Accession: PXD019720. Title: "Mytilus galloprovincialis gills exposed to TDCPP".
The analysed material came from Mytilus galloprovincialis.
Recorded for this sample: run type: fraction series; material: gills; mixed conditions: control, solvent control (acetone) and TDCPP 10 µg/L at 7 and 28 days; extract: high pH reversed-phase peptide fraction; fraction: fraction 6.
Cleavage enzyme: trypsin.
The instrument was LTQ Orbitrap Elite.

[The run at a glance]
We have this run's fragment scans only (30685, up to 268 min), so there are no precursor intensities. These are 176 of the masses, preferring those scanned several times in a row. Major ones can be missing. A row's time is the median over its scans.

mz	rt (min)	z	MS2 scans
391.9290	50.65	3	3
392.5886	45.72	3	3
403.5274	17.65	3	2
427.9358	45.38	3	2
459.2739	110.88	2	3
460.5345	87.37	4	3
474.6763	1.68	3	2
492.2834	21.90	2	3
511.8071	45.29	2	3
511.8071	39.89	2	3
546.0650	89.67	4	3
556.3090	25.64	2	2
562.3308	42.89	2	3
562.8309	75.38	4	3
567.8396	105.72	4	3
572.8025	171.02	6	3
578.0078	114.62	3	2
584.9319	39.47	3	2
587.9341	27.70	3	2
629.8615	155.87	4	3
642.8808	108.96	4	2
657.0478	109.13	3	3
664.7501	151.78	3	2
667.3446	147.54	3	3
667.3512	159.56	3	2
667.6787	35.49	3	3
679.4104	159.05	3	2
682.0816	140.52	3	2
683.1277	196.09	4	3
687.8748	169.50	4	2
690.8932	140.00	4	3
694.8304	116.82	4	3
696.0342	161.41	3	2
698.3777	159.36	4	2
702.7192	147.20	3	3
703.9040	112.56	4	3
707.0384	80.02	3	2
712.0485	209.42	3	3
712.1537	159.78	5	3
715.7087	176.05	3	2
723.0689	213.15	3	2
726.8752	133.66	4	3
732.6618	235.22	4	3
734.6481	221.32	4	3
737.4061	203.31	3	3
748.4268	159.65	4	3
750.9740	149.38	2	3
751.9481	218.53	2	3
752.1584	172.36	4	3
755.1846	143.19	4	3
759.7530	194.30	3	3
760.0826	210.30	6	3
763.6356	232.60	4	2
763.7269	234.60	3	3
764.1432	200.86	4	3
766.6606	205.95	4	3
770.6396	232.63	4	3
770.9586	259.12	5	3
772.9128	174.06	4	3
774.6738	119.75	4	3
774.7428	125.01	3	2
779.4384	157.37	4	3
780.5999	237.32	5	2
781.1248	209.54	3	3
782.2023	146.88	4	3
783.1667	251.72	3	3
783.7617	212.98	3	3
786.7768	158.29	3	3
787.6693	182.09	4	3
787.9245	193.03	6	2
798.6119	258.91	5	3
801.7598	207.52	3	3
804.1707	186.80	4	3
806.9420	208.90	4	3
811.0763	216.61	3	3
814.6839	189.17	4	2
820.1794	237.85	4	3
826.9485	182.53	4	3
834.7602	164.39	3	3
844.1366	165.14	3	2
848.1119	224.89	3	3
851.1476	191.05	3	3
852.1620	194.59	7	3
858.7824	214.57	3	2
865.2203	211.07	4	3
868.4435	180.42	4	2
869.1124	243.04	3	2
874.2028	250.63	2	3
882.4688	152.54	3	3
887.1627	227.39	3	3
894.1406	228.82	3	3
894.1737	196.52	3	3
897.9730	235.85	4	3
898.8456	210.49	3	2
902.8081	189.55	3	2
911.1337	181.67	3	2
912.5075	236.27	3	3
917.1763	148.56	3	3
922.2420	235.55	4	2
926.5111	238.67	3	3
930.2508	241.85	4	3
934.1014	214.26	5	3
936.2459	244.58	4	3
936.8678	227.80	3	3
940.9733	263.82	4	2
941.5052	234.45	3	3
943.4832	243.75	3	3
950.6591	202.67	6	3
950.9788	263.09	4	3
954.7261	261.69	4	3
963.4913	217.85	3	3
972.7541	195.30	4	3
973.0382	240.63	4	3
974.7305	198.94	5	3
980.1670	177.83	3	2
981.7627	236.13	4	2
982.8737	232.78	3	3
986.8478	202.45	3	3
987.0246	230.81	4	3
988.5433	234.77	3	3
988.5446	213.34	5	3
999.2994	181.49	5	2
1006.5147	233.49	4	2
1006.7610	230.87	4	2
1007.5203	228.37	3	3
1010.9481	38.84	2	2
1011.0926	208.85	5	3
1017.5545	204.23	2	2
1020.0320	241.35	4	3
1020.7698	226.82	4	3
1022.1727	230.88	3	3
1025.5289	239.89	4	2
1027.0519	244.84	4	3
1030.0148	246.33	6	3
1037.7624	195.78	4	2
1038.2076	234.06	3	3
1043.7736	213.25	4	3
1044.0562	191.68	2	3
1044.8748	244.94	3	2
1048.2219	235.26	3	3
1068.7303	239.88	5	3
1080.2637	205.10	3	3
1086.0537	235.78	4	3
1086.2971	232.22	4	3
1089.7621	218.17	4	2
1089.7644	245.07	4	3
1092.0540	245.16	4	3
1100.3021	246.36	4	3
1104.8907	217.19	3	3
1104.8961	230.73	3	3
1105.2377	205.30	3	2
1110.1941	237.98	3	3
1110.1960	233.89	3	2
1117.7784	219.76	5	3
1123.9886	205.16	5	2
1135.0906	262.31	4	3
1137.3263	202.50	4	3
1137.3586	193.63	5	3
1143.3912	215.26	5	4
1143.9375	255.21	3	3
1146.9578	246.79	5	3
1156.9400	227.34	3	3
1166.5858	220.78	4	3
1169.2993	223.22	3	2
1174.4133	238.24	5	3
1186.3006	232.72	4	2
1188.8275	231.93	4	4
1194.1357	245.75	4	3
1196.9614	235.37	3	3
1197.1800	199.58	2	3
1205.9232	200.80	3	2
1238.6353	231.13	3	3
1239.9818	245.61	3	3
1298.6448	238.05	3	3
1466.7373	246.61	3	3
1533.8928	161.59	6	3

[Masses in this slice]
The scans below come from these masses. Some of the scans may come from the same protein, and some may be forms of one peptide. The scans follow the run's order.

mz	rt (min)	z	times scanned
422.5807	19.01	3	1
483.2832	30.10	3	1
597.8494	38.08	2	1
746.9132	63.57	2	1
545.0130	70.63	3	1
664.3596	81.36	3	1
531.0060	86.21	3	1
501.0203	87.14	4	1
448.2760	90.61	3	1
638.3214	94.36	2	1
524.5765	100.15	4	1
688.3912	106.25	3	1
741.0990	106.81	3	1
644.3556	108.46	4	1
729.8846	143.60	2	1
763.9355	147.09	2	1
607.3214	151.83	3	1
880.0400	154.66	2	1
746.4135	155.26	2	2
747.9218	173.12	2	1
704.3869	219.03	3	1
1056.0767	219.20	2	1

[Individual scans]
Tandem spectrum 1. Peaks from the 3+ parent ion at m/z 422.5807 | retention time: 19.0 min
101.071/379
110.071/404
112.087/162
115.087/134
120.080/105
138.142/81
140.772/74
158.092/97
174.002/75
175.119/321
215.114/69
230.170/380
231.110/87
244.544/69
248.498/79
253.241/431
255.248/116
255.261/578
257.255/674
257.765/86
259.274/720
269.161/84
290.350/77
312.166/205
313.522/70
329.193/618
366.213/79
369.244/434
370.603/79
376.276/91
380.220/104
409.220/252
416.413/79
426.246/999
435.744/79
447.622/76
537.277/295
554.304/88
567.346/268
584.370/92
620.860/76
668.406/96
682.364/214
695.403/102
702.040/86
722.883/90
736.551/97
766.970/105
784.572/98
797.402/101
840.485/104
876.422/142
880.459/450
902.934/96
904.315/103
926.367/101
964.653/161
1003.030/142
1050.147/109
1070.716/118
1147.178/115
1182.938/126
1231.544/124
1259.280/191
Rank 1: (+229.16)-RPTQQPPGR
Estimated confidence: near certain, 99%
Source protein: a variant or close relative of SAM domain-containing protein (MGAL_10B024937, A0A8B6DPV0)
Labelled peaks:
y1	175.119
y3	329.193
y4	426.246
y5	554.304
y6	682.364
y8	880.459
b3	584.370
b5	840.485
y1-NH3	158.092
y2-NH3	215.114
y3-NH3	312.166
y4-NH3	409.220
y5-NH3	537.277
b3-NH3	567.346
b4-NH3	695.403
immonium Q	101.071
immonium R-NH3	112.087
intact tag	230.170

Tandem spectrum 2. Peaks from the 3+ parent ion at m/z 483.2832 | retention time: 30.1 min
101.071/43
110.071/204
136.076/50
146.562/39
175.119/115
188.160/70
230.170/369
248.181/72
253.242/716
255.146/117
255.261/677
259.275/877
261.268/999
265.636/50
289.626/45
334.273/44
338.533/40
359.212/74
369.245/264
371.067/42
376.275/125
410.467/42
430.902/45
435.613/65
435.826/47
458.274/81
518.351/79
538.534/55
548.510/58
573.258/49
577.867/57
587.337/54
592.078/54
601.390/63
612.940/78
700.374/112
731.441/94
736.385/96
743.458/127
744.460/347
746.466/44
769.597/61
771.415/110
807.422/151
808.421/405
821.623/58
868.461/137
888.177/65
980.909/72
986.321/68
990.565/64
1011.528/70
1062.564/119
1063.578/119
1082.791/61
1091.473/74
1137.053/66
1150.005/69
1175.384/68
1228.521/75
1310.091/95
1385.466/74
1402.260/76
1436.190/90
Rank 1: (+229.16)-RPPPANQVSPR
Estimated confidence: very likely, 85%
Source protein: Afadin (MGAL_10B012100, A0A8B6D4S0)
Labelled peaks:
y1	175.119
y4	458.274
y6	700.374
y7	771.415
y8	868.461
y10	1062.564
b7	990.565
y2-NH3	255.146
b5-NH3	731.441
immonium Q	101.071
intact tag	230.170

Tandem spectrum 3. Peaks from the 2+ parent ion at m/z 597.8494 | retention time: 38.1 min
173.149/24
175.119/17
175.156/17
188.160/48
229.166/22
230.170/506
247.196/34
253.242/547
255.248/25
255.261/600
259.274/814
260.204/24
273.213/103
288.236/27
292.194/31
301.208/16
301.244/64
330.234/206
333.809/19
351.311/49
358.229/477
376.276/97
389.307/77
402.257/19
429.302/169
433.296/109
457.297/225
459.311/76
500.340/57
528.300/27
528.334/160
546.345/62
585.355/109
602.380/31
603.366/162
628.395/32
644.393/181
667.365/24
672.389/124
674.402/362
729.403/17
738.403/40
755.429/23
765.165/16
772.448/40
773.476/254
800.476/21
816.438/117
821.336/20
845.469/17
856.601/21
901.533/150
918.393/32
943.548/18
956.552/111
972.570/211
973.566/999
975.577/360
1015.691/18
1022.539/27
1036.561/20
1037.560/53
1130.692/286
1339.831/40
Rank 1: (+229.16)-QVAGSM(+15.99)K(+229.16)
Estimated confidence: near certain, 98%
Source protein: ATP synthase subunit alpha (MGAL_10B056553, A0A8B6CRC1)
Labelled peaks:
y1	376.276
y4	667.365
y5	738.403
b1	358.229
b2	457.297
b3	528.334
b4	585.355
b5	672.389
y2-CH4SO	459.311
y3-CH4SO	546.345
y4-CH4SO	603.366
y5-CH4SO	674.402
y6-CH4SO	773.476
b6-CH4SO	755.429
a1	330.234
a2	429.302
a3	500.340
a5	644.393
intact tag	230.170

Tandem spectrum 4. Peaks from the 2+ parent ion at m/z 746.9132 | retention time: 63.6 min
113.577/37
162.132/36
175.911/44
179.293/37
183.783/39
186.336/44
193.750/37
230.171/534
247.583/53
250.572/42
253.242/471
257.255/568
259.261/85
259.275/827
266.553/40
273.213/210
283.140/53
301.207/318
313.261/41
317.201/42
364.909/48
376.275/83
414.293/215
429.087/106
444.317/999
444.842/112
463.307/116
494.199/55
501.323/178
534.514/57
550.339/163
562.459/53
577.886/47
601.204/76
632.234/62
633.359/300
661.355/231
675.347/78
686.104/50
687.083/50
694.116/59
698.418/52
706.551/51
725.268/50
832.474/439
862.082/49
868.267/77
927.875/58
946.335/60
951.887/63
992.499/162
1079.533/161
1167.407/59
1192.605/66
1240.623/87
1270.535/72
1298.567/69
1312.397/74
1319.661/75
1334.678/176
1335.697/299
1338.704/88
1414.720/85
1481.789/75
Rank 1: (+229.16)-ALSC(+57.02)PGQSSK(+229.16)
Estimated confidence: near certain, 99%
Source protein: Mothers against decapentaplegic homolog (MGAL_10B093836, A0A8B6FSK6)
Labelled peaks:
y1	376.275
y2	463.307
y3	550.339
y6	832.474
y7	992.499
y8	1079.533
b1	301.207
b2	414.293
b3	501.323
b4	661.355
a1	273.213
a4	633.359
int. PGQ	283.140
intact tag	230.171

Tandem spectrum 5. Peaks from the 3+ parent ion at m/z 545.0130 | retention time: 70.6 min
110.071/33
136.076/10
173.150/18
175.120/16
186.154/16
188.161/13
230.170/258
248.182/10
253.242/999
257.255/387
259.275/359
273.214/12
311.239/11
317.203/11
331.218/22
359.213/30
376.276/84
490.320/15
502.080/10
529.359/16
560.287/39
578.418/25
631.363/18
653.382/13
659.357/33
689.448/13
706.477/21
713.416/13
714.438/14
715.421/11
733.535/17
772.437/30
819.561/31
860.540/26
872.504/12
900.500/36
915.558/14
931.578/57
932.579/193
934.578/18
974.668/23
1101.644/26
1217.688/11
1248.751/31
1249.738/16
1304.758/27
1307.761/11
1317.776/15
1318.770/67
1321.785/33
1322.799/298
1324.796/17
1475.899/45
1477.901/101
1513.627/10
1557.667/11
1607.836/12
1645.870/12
Rank 1: (+229.16)-ENSVLQK(+229.16)K(+229.16)
Estimated confidence: very likely, 90%
Source protein: Fucolectin tachylectin-4 pentraxin-1 domain-containing protein (MGAL_10B059956, A0A8B6E4M4)
Labelled peaks:
y1	376.276
y2	733.535
y4	974.668
b1	359.213
b3	560.287
b4	659.357
b5	772.437
b6	900.500
a1	331.218
a4	631.363
a6	872.504
intact tag	230.170

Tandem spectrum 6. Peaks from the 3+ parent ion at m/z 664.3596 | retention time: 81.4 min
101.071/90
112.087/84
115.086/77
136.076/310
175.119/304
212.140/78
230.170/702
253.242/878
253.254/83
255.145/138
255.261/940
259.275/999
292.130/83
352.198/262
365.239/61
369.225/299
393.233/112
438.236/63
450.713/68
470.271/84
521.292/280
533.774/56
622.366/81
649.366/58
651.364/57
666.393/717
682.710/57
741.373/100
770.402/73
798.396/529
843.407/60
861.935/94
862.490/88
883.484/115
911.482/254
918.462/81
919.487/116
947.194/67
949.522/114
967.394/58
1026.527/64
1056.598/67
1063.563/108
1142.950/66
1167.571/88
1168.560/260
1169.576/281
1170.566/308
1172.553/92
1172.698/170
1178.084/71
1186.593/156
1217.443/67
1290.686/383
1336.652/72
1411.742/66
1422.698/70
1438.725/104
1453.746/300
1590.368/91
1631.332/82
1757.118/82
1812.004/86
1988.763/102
Rank 1: (+229.16)-YQYGGLNSGRPVTPPR
Estimated confidence: near certain, 99%
Source protein: a variant or close relative of Serine/threonine-protein phosphatase (MGAL_10B033404, A0A8B6EJ43)
Labelled peaks:
y1	175.119
y3	369.225
y4	470.271
y6	666.393
b1	393.233
b2	521.292
b4	741.373
b5	798.396
b6	911.482
b9	1169.576
y2-NH3	255.145
y3-NH3	352.198
y6-NH3	649.366
y8-NH3	862.490
y9-NH3	949.522
y10-NH3	1063.563
y13-NH3	1290.686
y14-NH3	1453.746
a1	365.239
a5	770.402
a6	883.484
immonium Q	101.071
immonium R-NH3	112.087
immonium Y	136.076
intact tag	230.170

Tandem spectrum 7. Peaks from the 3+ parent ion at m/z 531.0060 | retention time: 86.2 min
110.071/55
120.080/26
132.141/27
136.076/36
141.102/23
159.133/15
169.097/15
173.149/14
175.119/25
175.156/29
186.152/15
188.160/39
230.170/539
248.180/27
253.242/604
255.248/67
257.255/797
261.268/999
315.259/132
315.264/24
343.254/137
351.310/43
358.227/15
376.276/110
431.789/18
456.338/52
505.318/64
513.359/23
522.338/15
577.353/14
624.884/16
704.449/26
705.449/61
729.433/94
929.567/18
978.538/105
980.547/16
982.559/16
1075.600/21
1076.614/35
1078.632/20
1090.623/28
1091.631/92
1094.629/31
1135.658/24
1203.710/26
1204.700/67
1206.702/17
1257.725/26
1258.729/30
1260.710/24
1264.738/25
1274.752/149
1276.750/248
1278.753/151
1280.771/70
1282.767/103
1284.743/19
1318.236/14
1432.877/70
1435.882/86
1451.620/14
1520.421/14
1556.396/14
Rank 1: (+229.16)-LLGTDK(+229.16)EK(+229.16)
Estimated confidence: very likely, 90%
Source protein: Protein transport protein SEC24 (MGAL_10B011576, A0A8B6CK18)
Labelled peaks:
y1	376.276
y2	505.318
y3++	431.789
y7++	624.884
b1	343.254
b2	456.338
b3	513.359
b5	729.433
a1	315.259
intact tag	230.170

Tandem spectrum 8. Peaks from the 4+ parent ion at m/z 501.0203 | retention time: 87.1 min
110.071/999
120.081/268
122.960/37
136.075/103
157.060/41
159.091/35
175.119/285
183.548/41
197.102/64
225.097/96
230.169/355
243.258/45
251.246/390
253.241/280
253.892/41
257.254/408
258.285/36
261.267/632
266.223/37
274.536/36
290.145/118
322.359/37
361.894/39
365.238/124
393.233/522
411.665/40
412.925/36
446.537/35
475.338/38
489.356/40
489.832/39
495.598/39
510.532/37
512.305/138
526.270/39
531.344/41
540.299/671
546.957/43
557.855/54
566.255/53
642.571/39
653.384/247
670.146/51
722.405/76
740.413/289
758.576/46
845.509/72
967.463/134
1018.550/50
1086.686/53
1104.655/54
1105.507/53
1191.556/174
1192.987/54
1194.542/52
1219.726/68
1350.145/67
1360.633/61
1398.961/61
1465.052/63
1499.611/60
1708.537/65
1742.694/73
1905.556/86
Rank 1: (+229.16)-YFISHSNK(+229.16)FEDR
Estimated confidence: near certain, 99%
Source protein: a variant or close relative of TIR domain-containing protein (MGAL_10B015396, A0A8B6CSD7)
Labelled peaks:
y1	175.119
y2	290.145
y4	566.255
b1	393.233
b2	540.299
b3	653.384
b4	740.413
b4-H2O	722.405
a1	365.238
a2	512.305
int. SH-CO	197.102
int. SH	225.097
immonium H	110.071
immonium F	120.081
immonium Y	136.075
intact tag	230.169

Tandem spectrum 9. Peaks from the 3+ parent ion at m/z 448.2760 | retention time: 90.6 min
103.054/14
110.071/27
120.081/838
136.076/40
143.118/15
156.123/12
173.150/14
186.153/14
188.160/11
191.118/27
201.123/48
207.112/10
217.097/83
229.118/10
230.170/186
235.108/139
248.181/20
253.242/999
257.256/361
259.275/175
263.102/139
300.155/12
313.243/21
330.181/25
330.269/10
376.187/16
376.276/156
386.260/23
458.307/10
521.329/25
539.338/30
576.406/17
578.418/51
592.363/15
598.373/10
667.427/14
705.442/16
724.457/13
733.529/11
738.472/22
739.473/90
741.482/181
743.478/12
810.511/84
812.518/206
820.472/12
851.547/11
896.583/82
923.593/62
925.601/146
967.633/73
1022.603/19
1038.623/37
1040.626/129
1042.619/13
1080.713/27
Rank 1: FDLAYK(+229.16)K(+229.16)
Estimated confidence: very likely, 90%
Source protein: Fucolectin tachylectin-4 pentraxin-1 domain-containing protein (MGAL_10B059956, A0A8B6E4M4)
Labelled peaks:
y1	376.276
y2	733.529
y3	896.583
y4	967.633
y5	1080.713
y6++	598.373
b2	263.102
b3	376.187
a2	235.108
int. DLA	300.155
int. AYK(+229.16)	592.363
int. LAYK(+229.16)	705.442
immonium F	120.081
immonium Y	136.076
intact tag	230.170

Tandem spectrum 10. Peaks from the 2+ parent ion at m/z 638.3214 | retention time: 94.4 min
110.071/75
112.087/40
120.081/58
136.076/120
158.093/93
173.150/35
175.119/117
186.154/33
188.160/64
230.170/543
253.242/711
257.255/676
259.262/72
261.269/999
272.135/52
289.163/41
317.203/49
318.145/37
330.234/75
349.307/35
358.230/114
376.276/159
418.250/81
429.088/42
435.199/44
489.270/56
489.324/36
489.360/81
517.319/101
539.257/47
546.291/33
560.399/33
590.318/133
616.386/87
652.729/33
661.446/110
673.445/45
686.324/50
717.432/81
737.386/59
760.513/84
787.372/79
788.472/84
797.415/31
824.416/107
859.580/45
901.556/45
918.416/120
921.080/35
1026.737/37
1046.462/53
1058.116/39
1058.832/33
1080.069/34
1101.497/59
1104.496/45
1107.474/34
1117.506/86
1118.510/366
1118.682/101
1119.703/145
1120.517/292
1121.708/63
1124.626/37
Rank 1: (+229.16)-QMTFSYGGR
Estimated confidence: near certain, 99%
Source protein: Uncharacterized protein (MGAL_10B087187, A0A8B6HFI2)
Labelled peaks:
y1	175.119
y3	289.163
y5	539.257
y6	686.324
y7	787.372
y8	918.416
b1	358.230
b2	489.270
b3	590.318
b4	737.386
b5	824.416
y1-NH3	158.093
y3-NH3	272.135
y4-NH3	435.199
a1	330.234
immonium R-NH3	112.087
immonium F	120.081
immonium Y	136.076
intact tag	230.170
Another precursor seems to contribute: (+229.16)-STVVTAIK(+229.16) [z=2] - y1 376.276, b2 418.250, y2 489.360, b3 517.319, y3 560.399, b4 616.386, y4 661.446, b5 717.432, y5 760.513, b6 788.472, y6 859.580, b7 901.556

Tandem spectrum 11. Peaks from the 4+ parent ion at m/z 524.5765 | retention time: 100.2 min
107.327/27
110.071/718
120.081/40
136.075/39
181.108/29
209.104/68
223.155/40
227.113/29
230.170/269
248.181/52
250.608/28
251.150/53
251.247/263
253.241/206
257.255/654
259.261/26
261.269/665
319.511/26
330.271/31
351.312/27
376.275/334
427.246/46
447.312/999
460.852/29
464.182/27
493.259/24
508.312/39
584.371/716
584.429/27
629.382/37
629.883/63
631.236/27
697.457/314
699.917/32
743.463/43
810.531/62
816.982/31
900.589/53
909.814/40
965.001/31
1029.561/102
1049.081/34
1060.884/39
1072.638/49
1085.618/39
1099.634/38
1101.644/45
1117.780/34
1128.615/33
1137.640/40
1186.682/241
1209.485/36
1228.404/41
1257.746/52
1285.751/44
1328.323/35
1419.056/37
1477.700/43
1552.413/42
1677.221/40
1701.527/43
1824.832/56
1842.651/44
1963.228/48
Rank 1: (+229.16)-VK(+229.16)VDN(+0.98)GNVIIHAK(+229.16)
Estimated confidence: near certain, 98%
Source protein: Small heat shock protein 24.1 (G3GAE5)
Labelled peaks:
y1	376.275
y2	447.312
y3	584.371
y4	697.457
y5	810.531
b4	900.589
b5++	508.312
b6	1072.638
b7	1186.682
b8	1285.751
b9++	699.917
a8	1257.746
int. HA-CO	181.108
int. HA	209.104
int. IH-CO	223.155
int. IH	251.150
immonium H	110.071
intact tag	230.170

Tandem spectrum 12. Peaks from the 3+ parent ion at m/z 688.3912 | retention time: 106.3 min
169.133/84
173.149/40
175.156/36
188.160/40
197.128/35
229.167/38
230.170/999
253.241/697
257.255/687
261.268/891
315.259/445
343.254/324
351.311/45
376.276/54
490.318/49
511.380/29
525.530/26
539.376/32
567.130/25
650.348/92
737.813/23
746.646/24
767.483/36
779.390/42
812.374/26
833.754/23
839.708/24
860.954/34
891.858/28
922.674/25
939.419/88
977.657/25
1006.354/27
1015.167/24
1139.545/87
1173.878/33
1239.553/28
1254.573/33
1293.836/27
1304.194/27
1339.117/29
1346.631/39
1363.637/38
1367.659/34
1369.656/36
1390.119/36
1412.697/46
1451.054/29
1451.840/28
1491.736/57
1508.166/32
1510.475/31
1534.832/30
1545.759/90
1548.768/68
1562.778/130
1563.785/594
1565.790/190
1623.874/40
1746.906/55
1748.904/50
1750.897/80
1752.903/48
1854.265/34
Rank 1: (+229.16)-IPVIDK(+229.16)C(+57.02)EC(+57.02)NK(+229.16)
Estimated confidence: near certain, 99%
Source protein: Uncharacterized protein (MGAL_10B030373, A0A8B6DR16)
Labelled peaks:
y1	376.276
y2	490.318
y3	650.348
y4	779.390
y5	939.419
y9	1623.874
y10++	860.954
b1	343.254
b3	539.376
b5	767.483
a1	315.259
a3	511.380
intact tag	230.170

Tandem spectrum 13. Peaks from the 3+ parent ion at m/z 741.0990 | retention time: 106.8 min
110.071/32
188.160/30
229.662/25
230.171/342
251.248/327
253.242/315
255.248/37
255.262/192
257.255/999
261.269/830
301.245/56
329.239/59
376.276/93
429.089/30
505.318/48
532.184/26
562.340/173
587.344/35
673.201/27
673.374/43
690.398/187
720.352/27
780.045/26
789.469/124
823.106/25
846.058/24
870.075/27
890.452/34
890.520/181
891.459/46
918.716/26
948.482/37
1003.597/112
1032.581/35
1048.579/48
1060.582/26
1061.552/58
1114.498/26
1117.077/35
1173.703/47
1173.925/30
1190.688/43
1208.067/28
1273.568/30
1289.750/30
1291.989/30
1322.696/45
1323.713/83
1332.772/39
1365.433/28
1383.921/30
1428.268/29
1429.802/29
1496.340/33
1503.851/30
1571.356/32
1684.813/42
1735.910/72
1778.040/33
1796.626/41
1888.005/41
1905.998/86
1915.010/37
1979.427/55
Rank 1: (+229.16)-VSC(+57.02)K(+229.16)DGILTVQGEK(+229.16)
Estimated confidence: near certain, 99%
Source protein: Small heat shock protein 24.1 (G3GAE5)
Labelled peaks:
y1	376.276
y2	505.318
y3	562.340
y4	690.398
y5	789.469
y6	890.520
y7	1003.597
y9	1173.703
b1	329.239
b5	1048.579
y4-NH3	673.374
a1	301.245
int. SC(+57.02)K(+229.16)D	720.352
intact tag	230.171

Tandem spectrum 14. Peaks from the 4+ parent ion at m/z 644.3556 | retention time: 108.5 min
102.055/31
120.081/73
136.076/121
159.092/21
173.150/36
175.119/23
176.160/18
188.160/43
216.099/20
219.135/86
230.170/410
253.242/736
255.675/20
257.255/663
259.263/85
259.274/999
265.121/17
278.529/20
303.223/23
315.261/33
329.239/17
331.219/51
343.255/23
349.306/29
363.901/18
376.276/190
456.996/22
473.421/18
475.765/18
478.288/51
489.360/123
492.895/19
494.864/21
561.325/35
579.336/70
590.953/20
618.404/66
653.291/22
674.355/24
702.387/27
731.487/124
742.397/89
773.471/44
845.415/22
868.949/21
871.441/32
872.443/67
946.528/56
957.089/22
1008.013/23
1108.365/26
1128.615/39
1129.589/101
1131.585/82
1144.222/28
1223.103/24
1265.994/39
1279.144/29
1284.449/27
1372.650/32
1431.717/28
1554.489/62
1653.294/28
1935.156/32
Rank 1: (+229.16)-TFTYENRDDK(+229.16)DLEIK(+229.16)
Estimated confidence: near certain, 99%
Source protein: Uncharacterized protein (MGAL_10B030373, A0A8B6DR16)
Labelled peaks:
y1	376.276
y2	489.360
y3	618.404
y4	731.487
b1	331.219
b2	478.288
b3	579.336
b4	742.397
b5	871.441
b3-H2O	561.325
a1	303.223
immonium E	102.055
immonium F	120.081
immonium Y	136.076
intact tag	230.170

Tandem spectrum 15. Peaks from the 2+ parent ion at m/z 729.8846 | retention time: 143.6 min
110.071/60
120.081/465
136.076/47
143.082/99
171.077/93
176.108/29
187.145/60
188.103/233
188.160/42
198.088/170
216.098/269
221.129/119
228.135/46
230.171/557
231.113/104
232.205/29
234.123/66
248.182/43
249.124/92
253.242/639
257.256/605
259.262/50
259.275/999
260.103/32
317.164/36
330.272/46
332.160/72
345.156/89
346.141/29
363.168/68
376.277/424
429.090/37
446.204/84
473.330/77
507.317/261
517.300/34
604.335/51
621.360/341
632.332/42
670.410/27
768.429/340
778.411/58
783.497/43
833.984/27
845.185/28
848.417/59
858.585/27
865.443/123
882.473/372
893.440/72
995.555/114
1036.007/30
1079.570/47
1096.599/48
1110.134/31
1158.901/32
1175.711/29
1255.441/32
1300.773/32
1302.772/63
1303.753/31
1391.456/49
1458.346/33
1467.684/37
Rank 1: NTFTLNFNMK(+229.16)
Estimated confidence: near certain, 99%
Source protein: Uncharacterized protein (MGAL_10B030373, A0A8B6DR16)
Labelled peaks:
y1	376.277
y2	507.317
y3	621.360
y4	768.429
y5	882.473
y6	995.555
y7	1096.599
b2	216.098
b3	363.168
y3-NH3	604.335
y5-NH3	865.443
y7-NH3	1079.570
b2-H2O	198.088
b3-H2O	345.156
b3-NH3	346.141
b4-H2O	446.204
a2	188.103
int. TF-CO	221.129
int. LN	228.135
int. TF-H2O	231.113
int. TF	249.124
immonium F	120.081
intact tag	230.171

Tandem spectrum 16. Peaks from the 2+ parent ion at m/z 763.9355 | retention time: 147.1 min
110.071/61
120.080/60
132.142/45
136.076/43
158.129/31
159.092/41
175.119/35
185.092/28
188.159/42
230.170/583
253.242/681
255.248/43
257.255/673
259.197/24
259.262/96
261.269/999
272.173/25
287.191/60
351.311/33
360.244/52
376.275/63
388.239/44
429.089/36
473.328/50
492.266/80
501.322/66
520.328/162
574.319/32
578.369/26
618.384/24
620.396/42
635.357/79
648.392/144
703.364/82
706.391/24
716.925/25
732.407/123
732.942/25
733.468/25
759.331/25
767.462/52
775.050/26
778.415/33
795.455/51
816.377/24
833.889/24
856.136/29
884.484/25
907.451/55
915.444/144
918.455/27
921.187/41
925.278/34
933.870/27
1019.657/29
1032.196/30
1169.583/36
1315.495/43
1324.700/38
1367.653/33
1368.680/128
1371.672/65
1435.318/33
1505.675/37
Rank 1: (+229.16)-GTLFFPN(+0.98)GSK(+229.16)
Estimated confidence: likely, 65%
Source protein: MORN repeat-containing protein 5 (MGAL_10B077355, A0A8B6CAQ2), if the peptide is right
Labelled peaks:
y1	376.275
y3	520.328
y4	635.357
y5	732.407
b1	287.191
b2	388.239
b3	501.322
b4	648.392
b5	795.455
a1	259.197
a2	360.244
a3	473.328
a4	620.396
a5	767.462
immonium F	120.080
intact tag	230.170

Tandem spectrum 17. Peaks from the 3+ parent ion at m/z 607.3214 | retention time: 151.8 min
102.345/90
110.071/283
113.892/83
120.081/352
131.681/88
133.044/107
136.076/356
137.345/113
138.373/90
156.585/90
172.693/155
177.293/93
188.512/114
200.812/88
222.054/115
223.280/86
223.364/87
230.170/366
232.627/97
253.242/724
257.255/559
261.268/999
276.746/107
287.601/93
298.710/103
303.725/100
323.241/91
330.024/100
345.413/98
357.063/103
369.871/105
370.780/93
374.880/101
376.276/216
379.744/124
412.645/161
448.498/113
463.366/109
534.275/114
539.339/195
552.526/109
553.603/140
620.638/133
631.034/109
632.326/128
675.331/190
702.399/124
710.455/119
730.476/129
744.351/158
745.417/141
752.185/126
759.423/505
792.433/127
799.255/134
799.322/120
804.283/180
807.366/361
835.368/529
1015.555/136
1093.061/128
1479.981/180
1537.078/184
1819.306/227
Rank 1: (+229.16)-EC(+57.02)VGC(+57.02)LLGYYK(+229.16)
Estimated confidence: very likely, 90%
Source protein: Tyrosine-protein kinase ephrin type A/B receptor-like domain-containing protein (MGAL_10B024072, A0A8B6FCM7)
Labelled peaks:
y1	376.276
y2	539.339
y3	702.399
y4	759.423
b4	675.331
b5	835.368
a5	807.366
immonium C(cam)	133.044
immonium Y	136.076
intact tag	230.170

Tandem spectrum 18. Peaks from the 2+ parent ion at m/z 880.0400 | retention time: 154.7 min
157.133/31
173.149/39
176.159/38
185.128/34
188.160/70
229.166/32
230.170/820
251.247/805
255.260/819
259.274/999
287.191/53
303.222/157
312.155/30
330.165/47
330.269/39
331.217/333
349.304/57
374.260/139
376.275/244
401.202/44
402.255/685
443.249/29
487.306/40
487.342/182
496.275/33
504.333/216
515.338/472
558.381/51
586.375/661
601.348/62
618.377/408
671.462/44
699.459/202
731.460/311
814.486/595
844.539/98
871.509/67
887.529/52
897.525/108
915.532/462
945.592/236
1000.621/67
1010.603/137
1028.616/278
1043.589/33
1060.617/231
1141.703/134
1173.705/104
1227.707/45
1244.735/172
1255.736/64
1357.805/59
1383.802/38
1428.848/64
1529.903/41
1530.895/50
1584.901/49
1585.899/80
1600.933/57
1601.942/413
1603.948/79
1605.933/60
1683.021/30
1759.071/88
Rank 1: (+229.16)-TAIAIDTIINQK(+229.16)
Estimated confidence: near certain, 99%
Source protein: ATP synthase subunit alpha (MGAL_10B056553, A0A8B6CRC1)
Labelled peaks:
y1	376.275
y2	504.333
y3	618.377
y4	731.460
y5	844.539
y6	945.592
y7	1060.617
y8	1173.705
y9	1244.735
y11	1428.848
b1	331.217
b2	402.255
b3	515.338
b4	586.375
b5	699.459
b6	814.486
b7	915.532
b8	1028.616
b9	1141.703
b10	1255.736
b11	1383.802
y2-NH3	487.306
y3-NH3	601.348
y7-NH3	1043.589
y9-NH3	1227.707
b7-H2O	897.525
b8-H2O	1010.603
a1	303.222
a2	374.260
a3	487.342
a4	558.381
a5	671.462
a8	1000.621
p	1759.071
int. AI-CO	157.133
int. AI	185.128
int. IDT-H2O	312.155
int. IDT	330.165
int. AIDT	401.202
int. IDTI	443.249
intact tag	230.170

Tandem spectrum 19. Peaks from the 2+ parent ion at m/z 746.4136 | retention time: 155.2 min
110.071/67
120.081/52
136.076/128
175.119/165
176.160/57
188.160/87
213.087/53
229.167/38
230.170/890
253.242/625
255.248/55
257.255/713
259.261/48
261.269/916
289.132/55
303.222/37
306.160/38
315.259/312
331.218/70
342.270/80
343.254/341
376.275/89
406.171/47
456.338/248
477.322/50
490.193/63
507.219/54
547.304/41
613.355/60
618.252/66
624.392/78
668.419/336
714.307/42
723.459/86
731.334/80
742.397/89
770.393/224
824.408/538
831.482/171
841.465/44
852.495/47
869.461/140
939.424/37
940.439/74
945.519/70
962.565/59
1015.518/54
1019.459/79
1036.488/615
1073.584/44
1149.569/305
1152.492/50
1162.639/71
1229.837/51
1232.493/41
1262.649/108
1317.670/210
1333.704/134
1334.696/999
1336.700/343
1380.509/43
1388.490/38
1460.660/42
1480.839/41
Rank 1: (+229.16)-ILPDYNQLMR
Estimated confidence: near certain, 99%
Source protein: SAM domain-containing protein (MGAL_10B024937, A0A8B6DPV0)
Labelled peaks:
y1	175.119
y2	306.160
y4	547.304
y6	824.408
y8	1036.488
y9	1149.569
b1	343.254
b2	456.338
b4	668.419
b5	831.482
b6	945.519
b7	1073.584
y2-NH3	289.132
y8-NH3	1019.459
a1	315.259
int. YNQ	406.171
int. PDYN	490.193
int. PDYNQ	618.252
int. PDYNQL	731.334
immonium Y	136.076
intact tag	230.170

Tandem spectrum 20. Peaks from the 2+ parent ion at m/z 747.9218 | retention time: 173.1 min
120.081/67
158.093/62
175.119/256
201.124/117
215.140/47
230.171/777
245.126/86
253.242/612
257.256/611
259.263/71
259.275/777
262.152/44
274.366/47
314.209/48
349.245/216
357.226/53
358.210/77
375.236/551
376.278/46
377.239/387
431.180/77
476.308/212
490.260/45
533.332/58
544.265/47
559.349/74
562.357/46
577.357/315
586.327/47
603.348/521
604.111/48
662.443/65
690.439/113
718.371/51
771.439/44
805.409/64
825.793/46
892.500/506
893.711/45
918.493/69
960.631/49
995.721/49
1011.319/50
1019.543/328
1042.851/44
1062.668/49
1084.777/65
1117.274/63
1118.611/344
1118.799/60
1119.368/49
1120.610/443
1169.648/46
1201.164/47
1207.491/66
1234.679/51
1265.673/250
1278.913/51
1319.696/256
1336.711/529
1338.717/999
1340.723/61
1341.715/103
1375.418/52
Rank 1: (+229.16)-FVTLSDLDLSR
Estimated confidence: near certain, 99%
Source protein: SAM domain-containing protein (MGAL_10B024937, A0A8B6DPV0)
Labelled peaks:
y1	175.119
y2	262.152
y3	375.236
y4	490.260
y5	603.348
y6	718.371
y7	805.409
y8	918.493
y9	1019.543
y10	1118.611
b1	377.239
b2	476.308
b3	577.357
b4	690.439
b6	892.500
b8	1120.610
y1-NH3	158.093
y2-NH3	245.126
y3-H2O	357.226
y3-NH3	358.210
y5-NH3	586.327
b3-H2O	559.349
a1	349.245
a4	662.443
int. VT	201.124
int. TL	215.140
int. VTL	314.209
int. SDLD	431.180
immonium F	120.081
intact tag	230.171

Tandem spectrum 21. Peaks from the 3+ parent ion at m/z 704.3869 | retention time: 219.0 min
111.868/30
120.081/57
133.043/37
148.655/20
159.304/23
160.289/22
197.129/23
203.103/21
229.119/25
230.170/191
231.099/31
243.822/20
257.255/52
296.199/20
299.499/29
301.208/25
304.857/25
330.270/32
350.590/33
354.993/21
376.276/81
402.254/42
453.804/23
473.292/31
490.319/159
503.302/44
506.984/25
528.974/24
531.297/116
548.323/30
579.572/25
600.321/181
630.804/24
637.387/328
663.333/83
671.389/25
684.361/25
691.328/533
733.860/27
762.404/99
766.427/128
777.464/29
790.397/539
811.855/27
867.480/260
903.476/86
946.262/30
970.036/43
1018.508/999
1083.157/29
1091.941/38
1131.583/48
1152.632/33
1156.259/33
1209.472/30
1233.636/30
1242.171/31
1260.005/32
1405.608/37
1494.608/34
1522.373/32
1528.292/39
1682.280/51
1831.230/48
Rank 1: (+229.16)-ATEC(+57.02)VLDLLTEFNK(+229.16)
Estimated confidence: near certain, 99%
Source protein: Fucolectin tachylectin-4 pentraxin-1 domain-containing protein (MGAL_10B059956, A0A8B6E4M4)
Labelled peaks:
y1	376.276
y2	490.319
y3	637.387
y4	766.427
y5	867.480
b1	301.208
b2	402.254
b3	531.297
b4	691.328
b5	790.397
b6	903.476
b7	1018.508
b8	1131.583
y2-NH3	473.292
a3	503.302
a4	663.333
a5	762.404
int. TE-CO	203.103
int. LD	229.119
int. TE	231.099
immonium F	120.081
immonium C(cam)	133.043
intact tag	230.170

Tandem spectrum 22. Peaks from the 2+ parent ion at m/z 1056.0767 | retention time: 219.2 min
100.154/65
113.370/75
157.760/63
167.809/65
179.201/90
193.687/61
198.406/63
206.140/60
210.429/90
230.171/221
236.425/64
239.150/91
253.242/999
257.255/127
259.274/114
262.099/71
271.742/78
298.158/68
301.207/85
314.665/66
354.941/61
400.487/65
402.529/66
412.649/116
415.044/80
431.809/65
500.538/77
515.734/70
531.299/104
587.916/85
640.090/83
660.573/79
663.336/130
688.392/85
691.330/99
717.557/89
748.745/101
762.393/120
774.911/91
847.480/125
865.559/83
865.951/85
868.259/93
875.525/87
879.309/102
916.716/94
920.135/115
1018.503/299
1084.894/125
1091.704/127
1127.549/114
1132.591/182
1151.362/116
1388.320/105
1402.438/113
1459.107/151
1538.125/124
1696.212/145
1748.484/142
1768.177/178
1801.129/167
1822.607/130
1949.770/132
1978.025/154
Same neutral mass as scan 21, at another charge and at about the same time. Shared peaks include that scan's b1, b3, b4 and b7.
Rank 1: (+229.16)-ATEC(+57.02)VLDLLTEFNK(+229.16)
Estimated confidence: very likely, 90%
Source protein: Fucolectin tachylectin-4 pentraxin-1 domain-containing protein (MGAL_10B059956, A0A8B6E4M4)
Labelled peaks:
b1	301.207
b3	531.299
b4	691.330
b7	1018.503
a4	663.336
intact tag	230.171

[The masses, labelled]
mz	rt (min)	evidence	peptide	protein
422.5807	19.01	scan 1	(+229.16)-RPTQQPPGR	a variant or close relative of SAM domain-containing protein (A0A8B6DPV0)
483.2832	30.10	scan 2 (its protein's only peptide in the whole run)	(+229.16)-RPPPANQVSPR	Afadin (A0A8B6D4S0) (rests on one peptide)
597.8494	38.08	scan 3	(+229.16)-QVAGSM(+15.99)K(+229.16)	ATP synthase subunit alpha (A0A8B6CRC1)
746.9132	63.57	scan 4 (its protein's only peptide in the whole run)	(+229.16)-ALSC(+57.02)PGQSSK(+229.16)	Mothers against decapentaplegic homolog (A0A8B6FSK6) (rests on one peptide)
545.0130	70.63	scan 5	(+229.16)-ENSVLQK(+229.16)K(+229.16)	Fucolectin tachylectin-4 pentraxin-1 domain-containing protein (A0A8B6E4M4)
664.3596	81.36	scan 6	(+229.16)-YQYGGLNSGRPVTPPR	a variant or close relative of Serine/threonine-protein phosphatase (A0A8B6EJ43)
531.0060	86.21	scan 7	(+229.16)-LLGTDK(+229.16)EK(+229.16)	Protein transport protein SEC24 (A0A8B6CK18)
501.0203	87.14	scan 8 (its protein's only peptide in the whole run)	(+229.16)-YFISHSNK(+229.16)FEDR	a variant or close relative of TIR domain-containing protein (A0A8B6CSD7) (rests on one peptide)
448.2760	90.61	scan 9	FDLAYK(+229.16)K(+229.16)	Fucolectin tachylectin-4 pentraxin-1 domain-containing protein (A0A8B6E4M4)
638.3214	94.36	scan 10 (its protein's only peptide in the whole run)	(+229.16)-QMTFSYGGR	Uncharacterized protein (A0A8B6HFI2) (rests on one peptide)
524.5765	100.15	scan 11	(+229.16)-VK(+229.16)VDN(+0.98)GNVIIHAK(+229.16)	Small heat shock protein 24.1 (G3GAE5)
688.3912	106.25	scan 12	(+229.16)-IPVIDK(+229.16)C(+57.02)EC(+57.02)NK(+229.16)	Uncharacterized protein (A0A8B6DR16)
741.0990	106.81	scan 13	(+229.16)-VSC(+57.02)K(+229.16)DGILTVQGEK(+229.16)	Small heat shock protein 24.1 (G3GAE5)
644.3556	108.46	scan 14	(+229.16)-TFTYENRDDK(+229.16)DLEIK(+229.16)	Uncharacterized protein (A0A8B6DR16)
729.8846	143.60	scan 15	NTFTLNFNMK(+229.16)	Uncharacterized protein (A0A8B6DR16)
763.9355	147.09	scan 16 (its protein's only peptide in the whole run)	(+229.16)-GTLFFPN(+0.98)GSK(+229.16) (uncertain)	MORN repeat-containing protein 5 (A0A8B6CAQ2), if the peptide is right (rests on one peptide)
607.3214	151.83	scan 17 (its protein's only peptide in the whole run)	(+229.16)-EC(+57.02)VGC(+57.02)LLGYYK(+229.16)	Tyrosine-protein kinase ephrin type A/B receptor-like domain-containing protein (A0A8B6FCM7) (rests on one peptide)
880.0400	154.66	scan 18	(+229.16)-TAIAIDTIINQK(+229.16)	ATP synthase subunit alpha (A0A8B6CRC1)
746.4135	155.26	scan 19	(+229.16)-ILPDYNQLMR	SAM domain-containing protein (A0A8B6DPV0)
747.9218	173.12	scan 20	(+229.16)-FVTLSDLDLSR	SAM domain-containing protein (A0A8B6DPV0)
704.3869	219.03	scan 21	(+229.16)-ATEC(+57.02)VLDLLTEFNK(+229.16)	Fucolectin tachylectin-4 pentraxin-1 domain-containing protein (A0A8B6E4M4)
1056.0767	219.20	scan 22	(+229.16)-ATEC(+57.02)VLDLLTEFNK(+229.16)	Fucolectin tachylectin-4 pentraxin-1 domain-containing protein (A0A8B6E4M4)

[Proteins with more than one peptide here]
- Scans 1, 19 and 20: 3 peptides of SAM domain-containing protein (MGAL_10B024937, A0A8B6DPV0) or of its close relatives.
- Scans 3 and 18: 2 peptides of ATP synthase subunit alpha (MGAL_10B056553, A0A8B6CRC1). These scans cover residues 217-228 and 426-432 of its 551 residues.
- Scans 5, 9, 21 and 22: 3 peptides of Fucolectin tachylectin-4 pentraxin-1 domain-containing protein (MGAL_10B059956, A0A8B6E4M4). These scans cover residues 26-39, 57-64 and 81-87 of its 171 residues.
- Scans 11 and 13: 2 peptides of Small heat shock protein 24.1 (G3GAE5). These scans cover residues 80-92 and 179-192 of its 247 residues.
- Scans 12, 14 and 15: 3 peptides of Uncharacterized protein (MGAL_10B030373, A0A8B6DR16). These scans cover residues 50-64, 1162-1171 and 2026-2036 of its 2058 residues.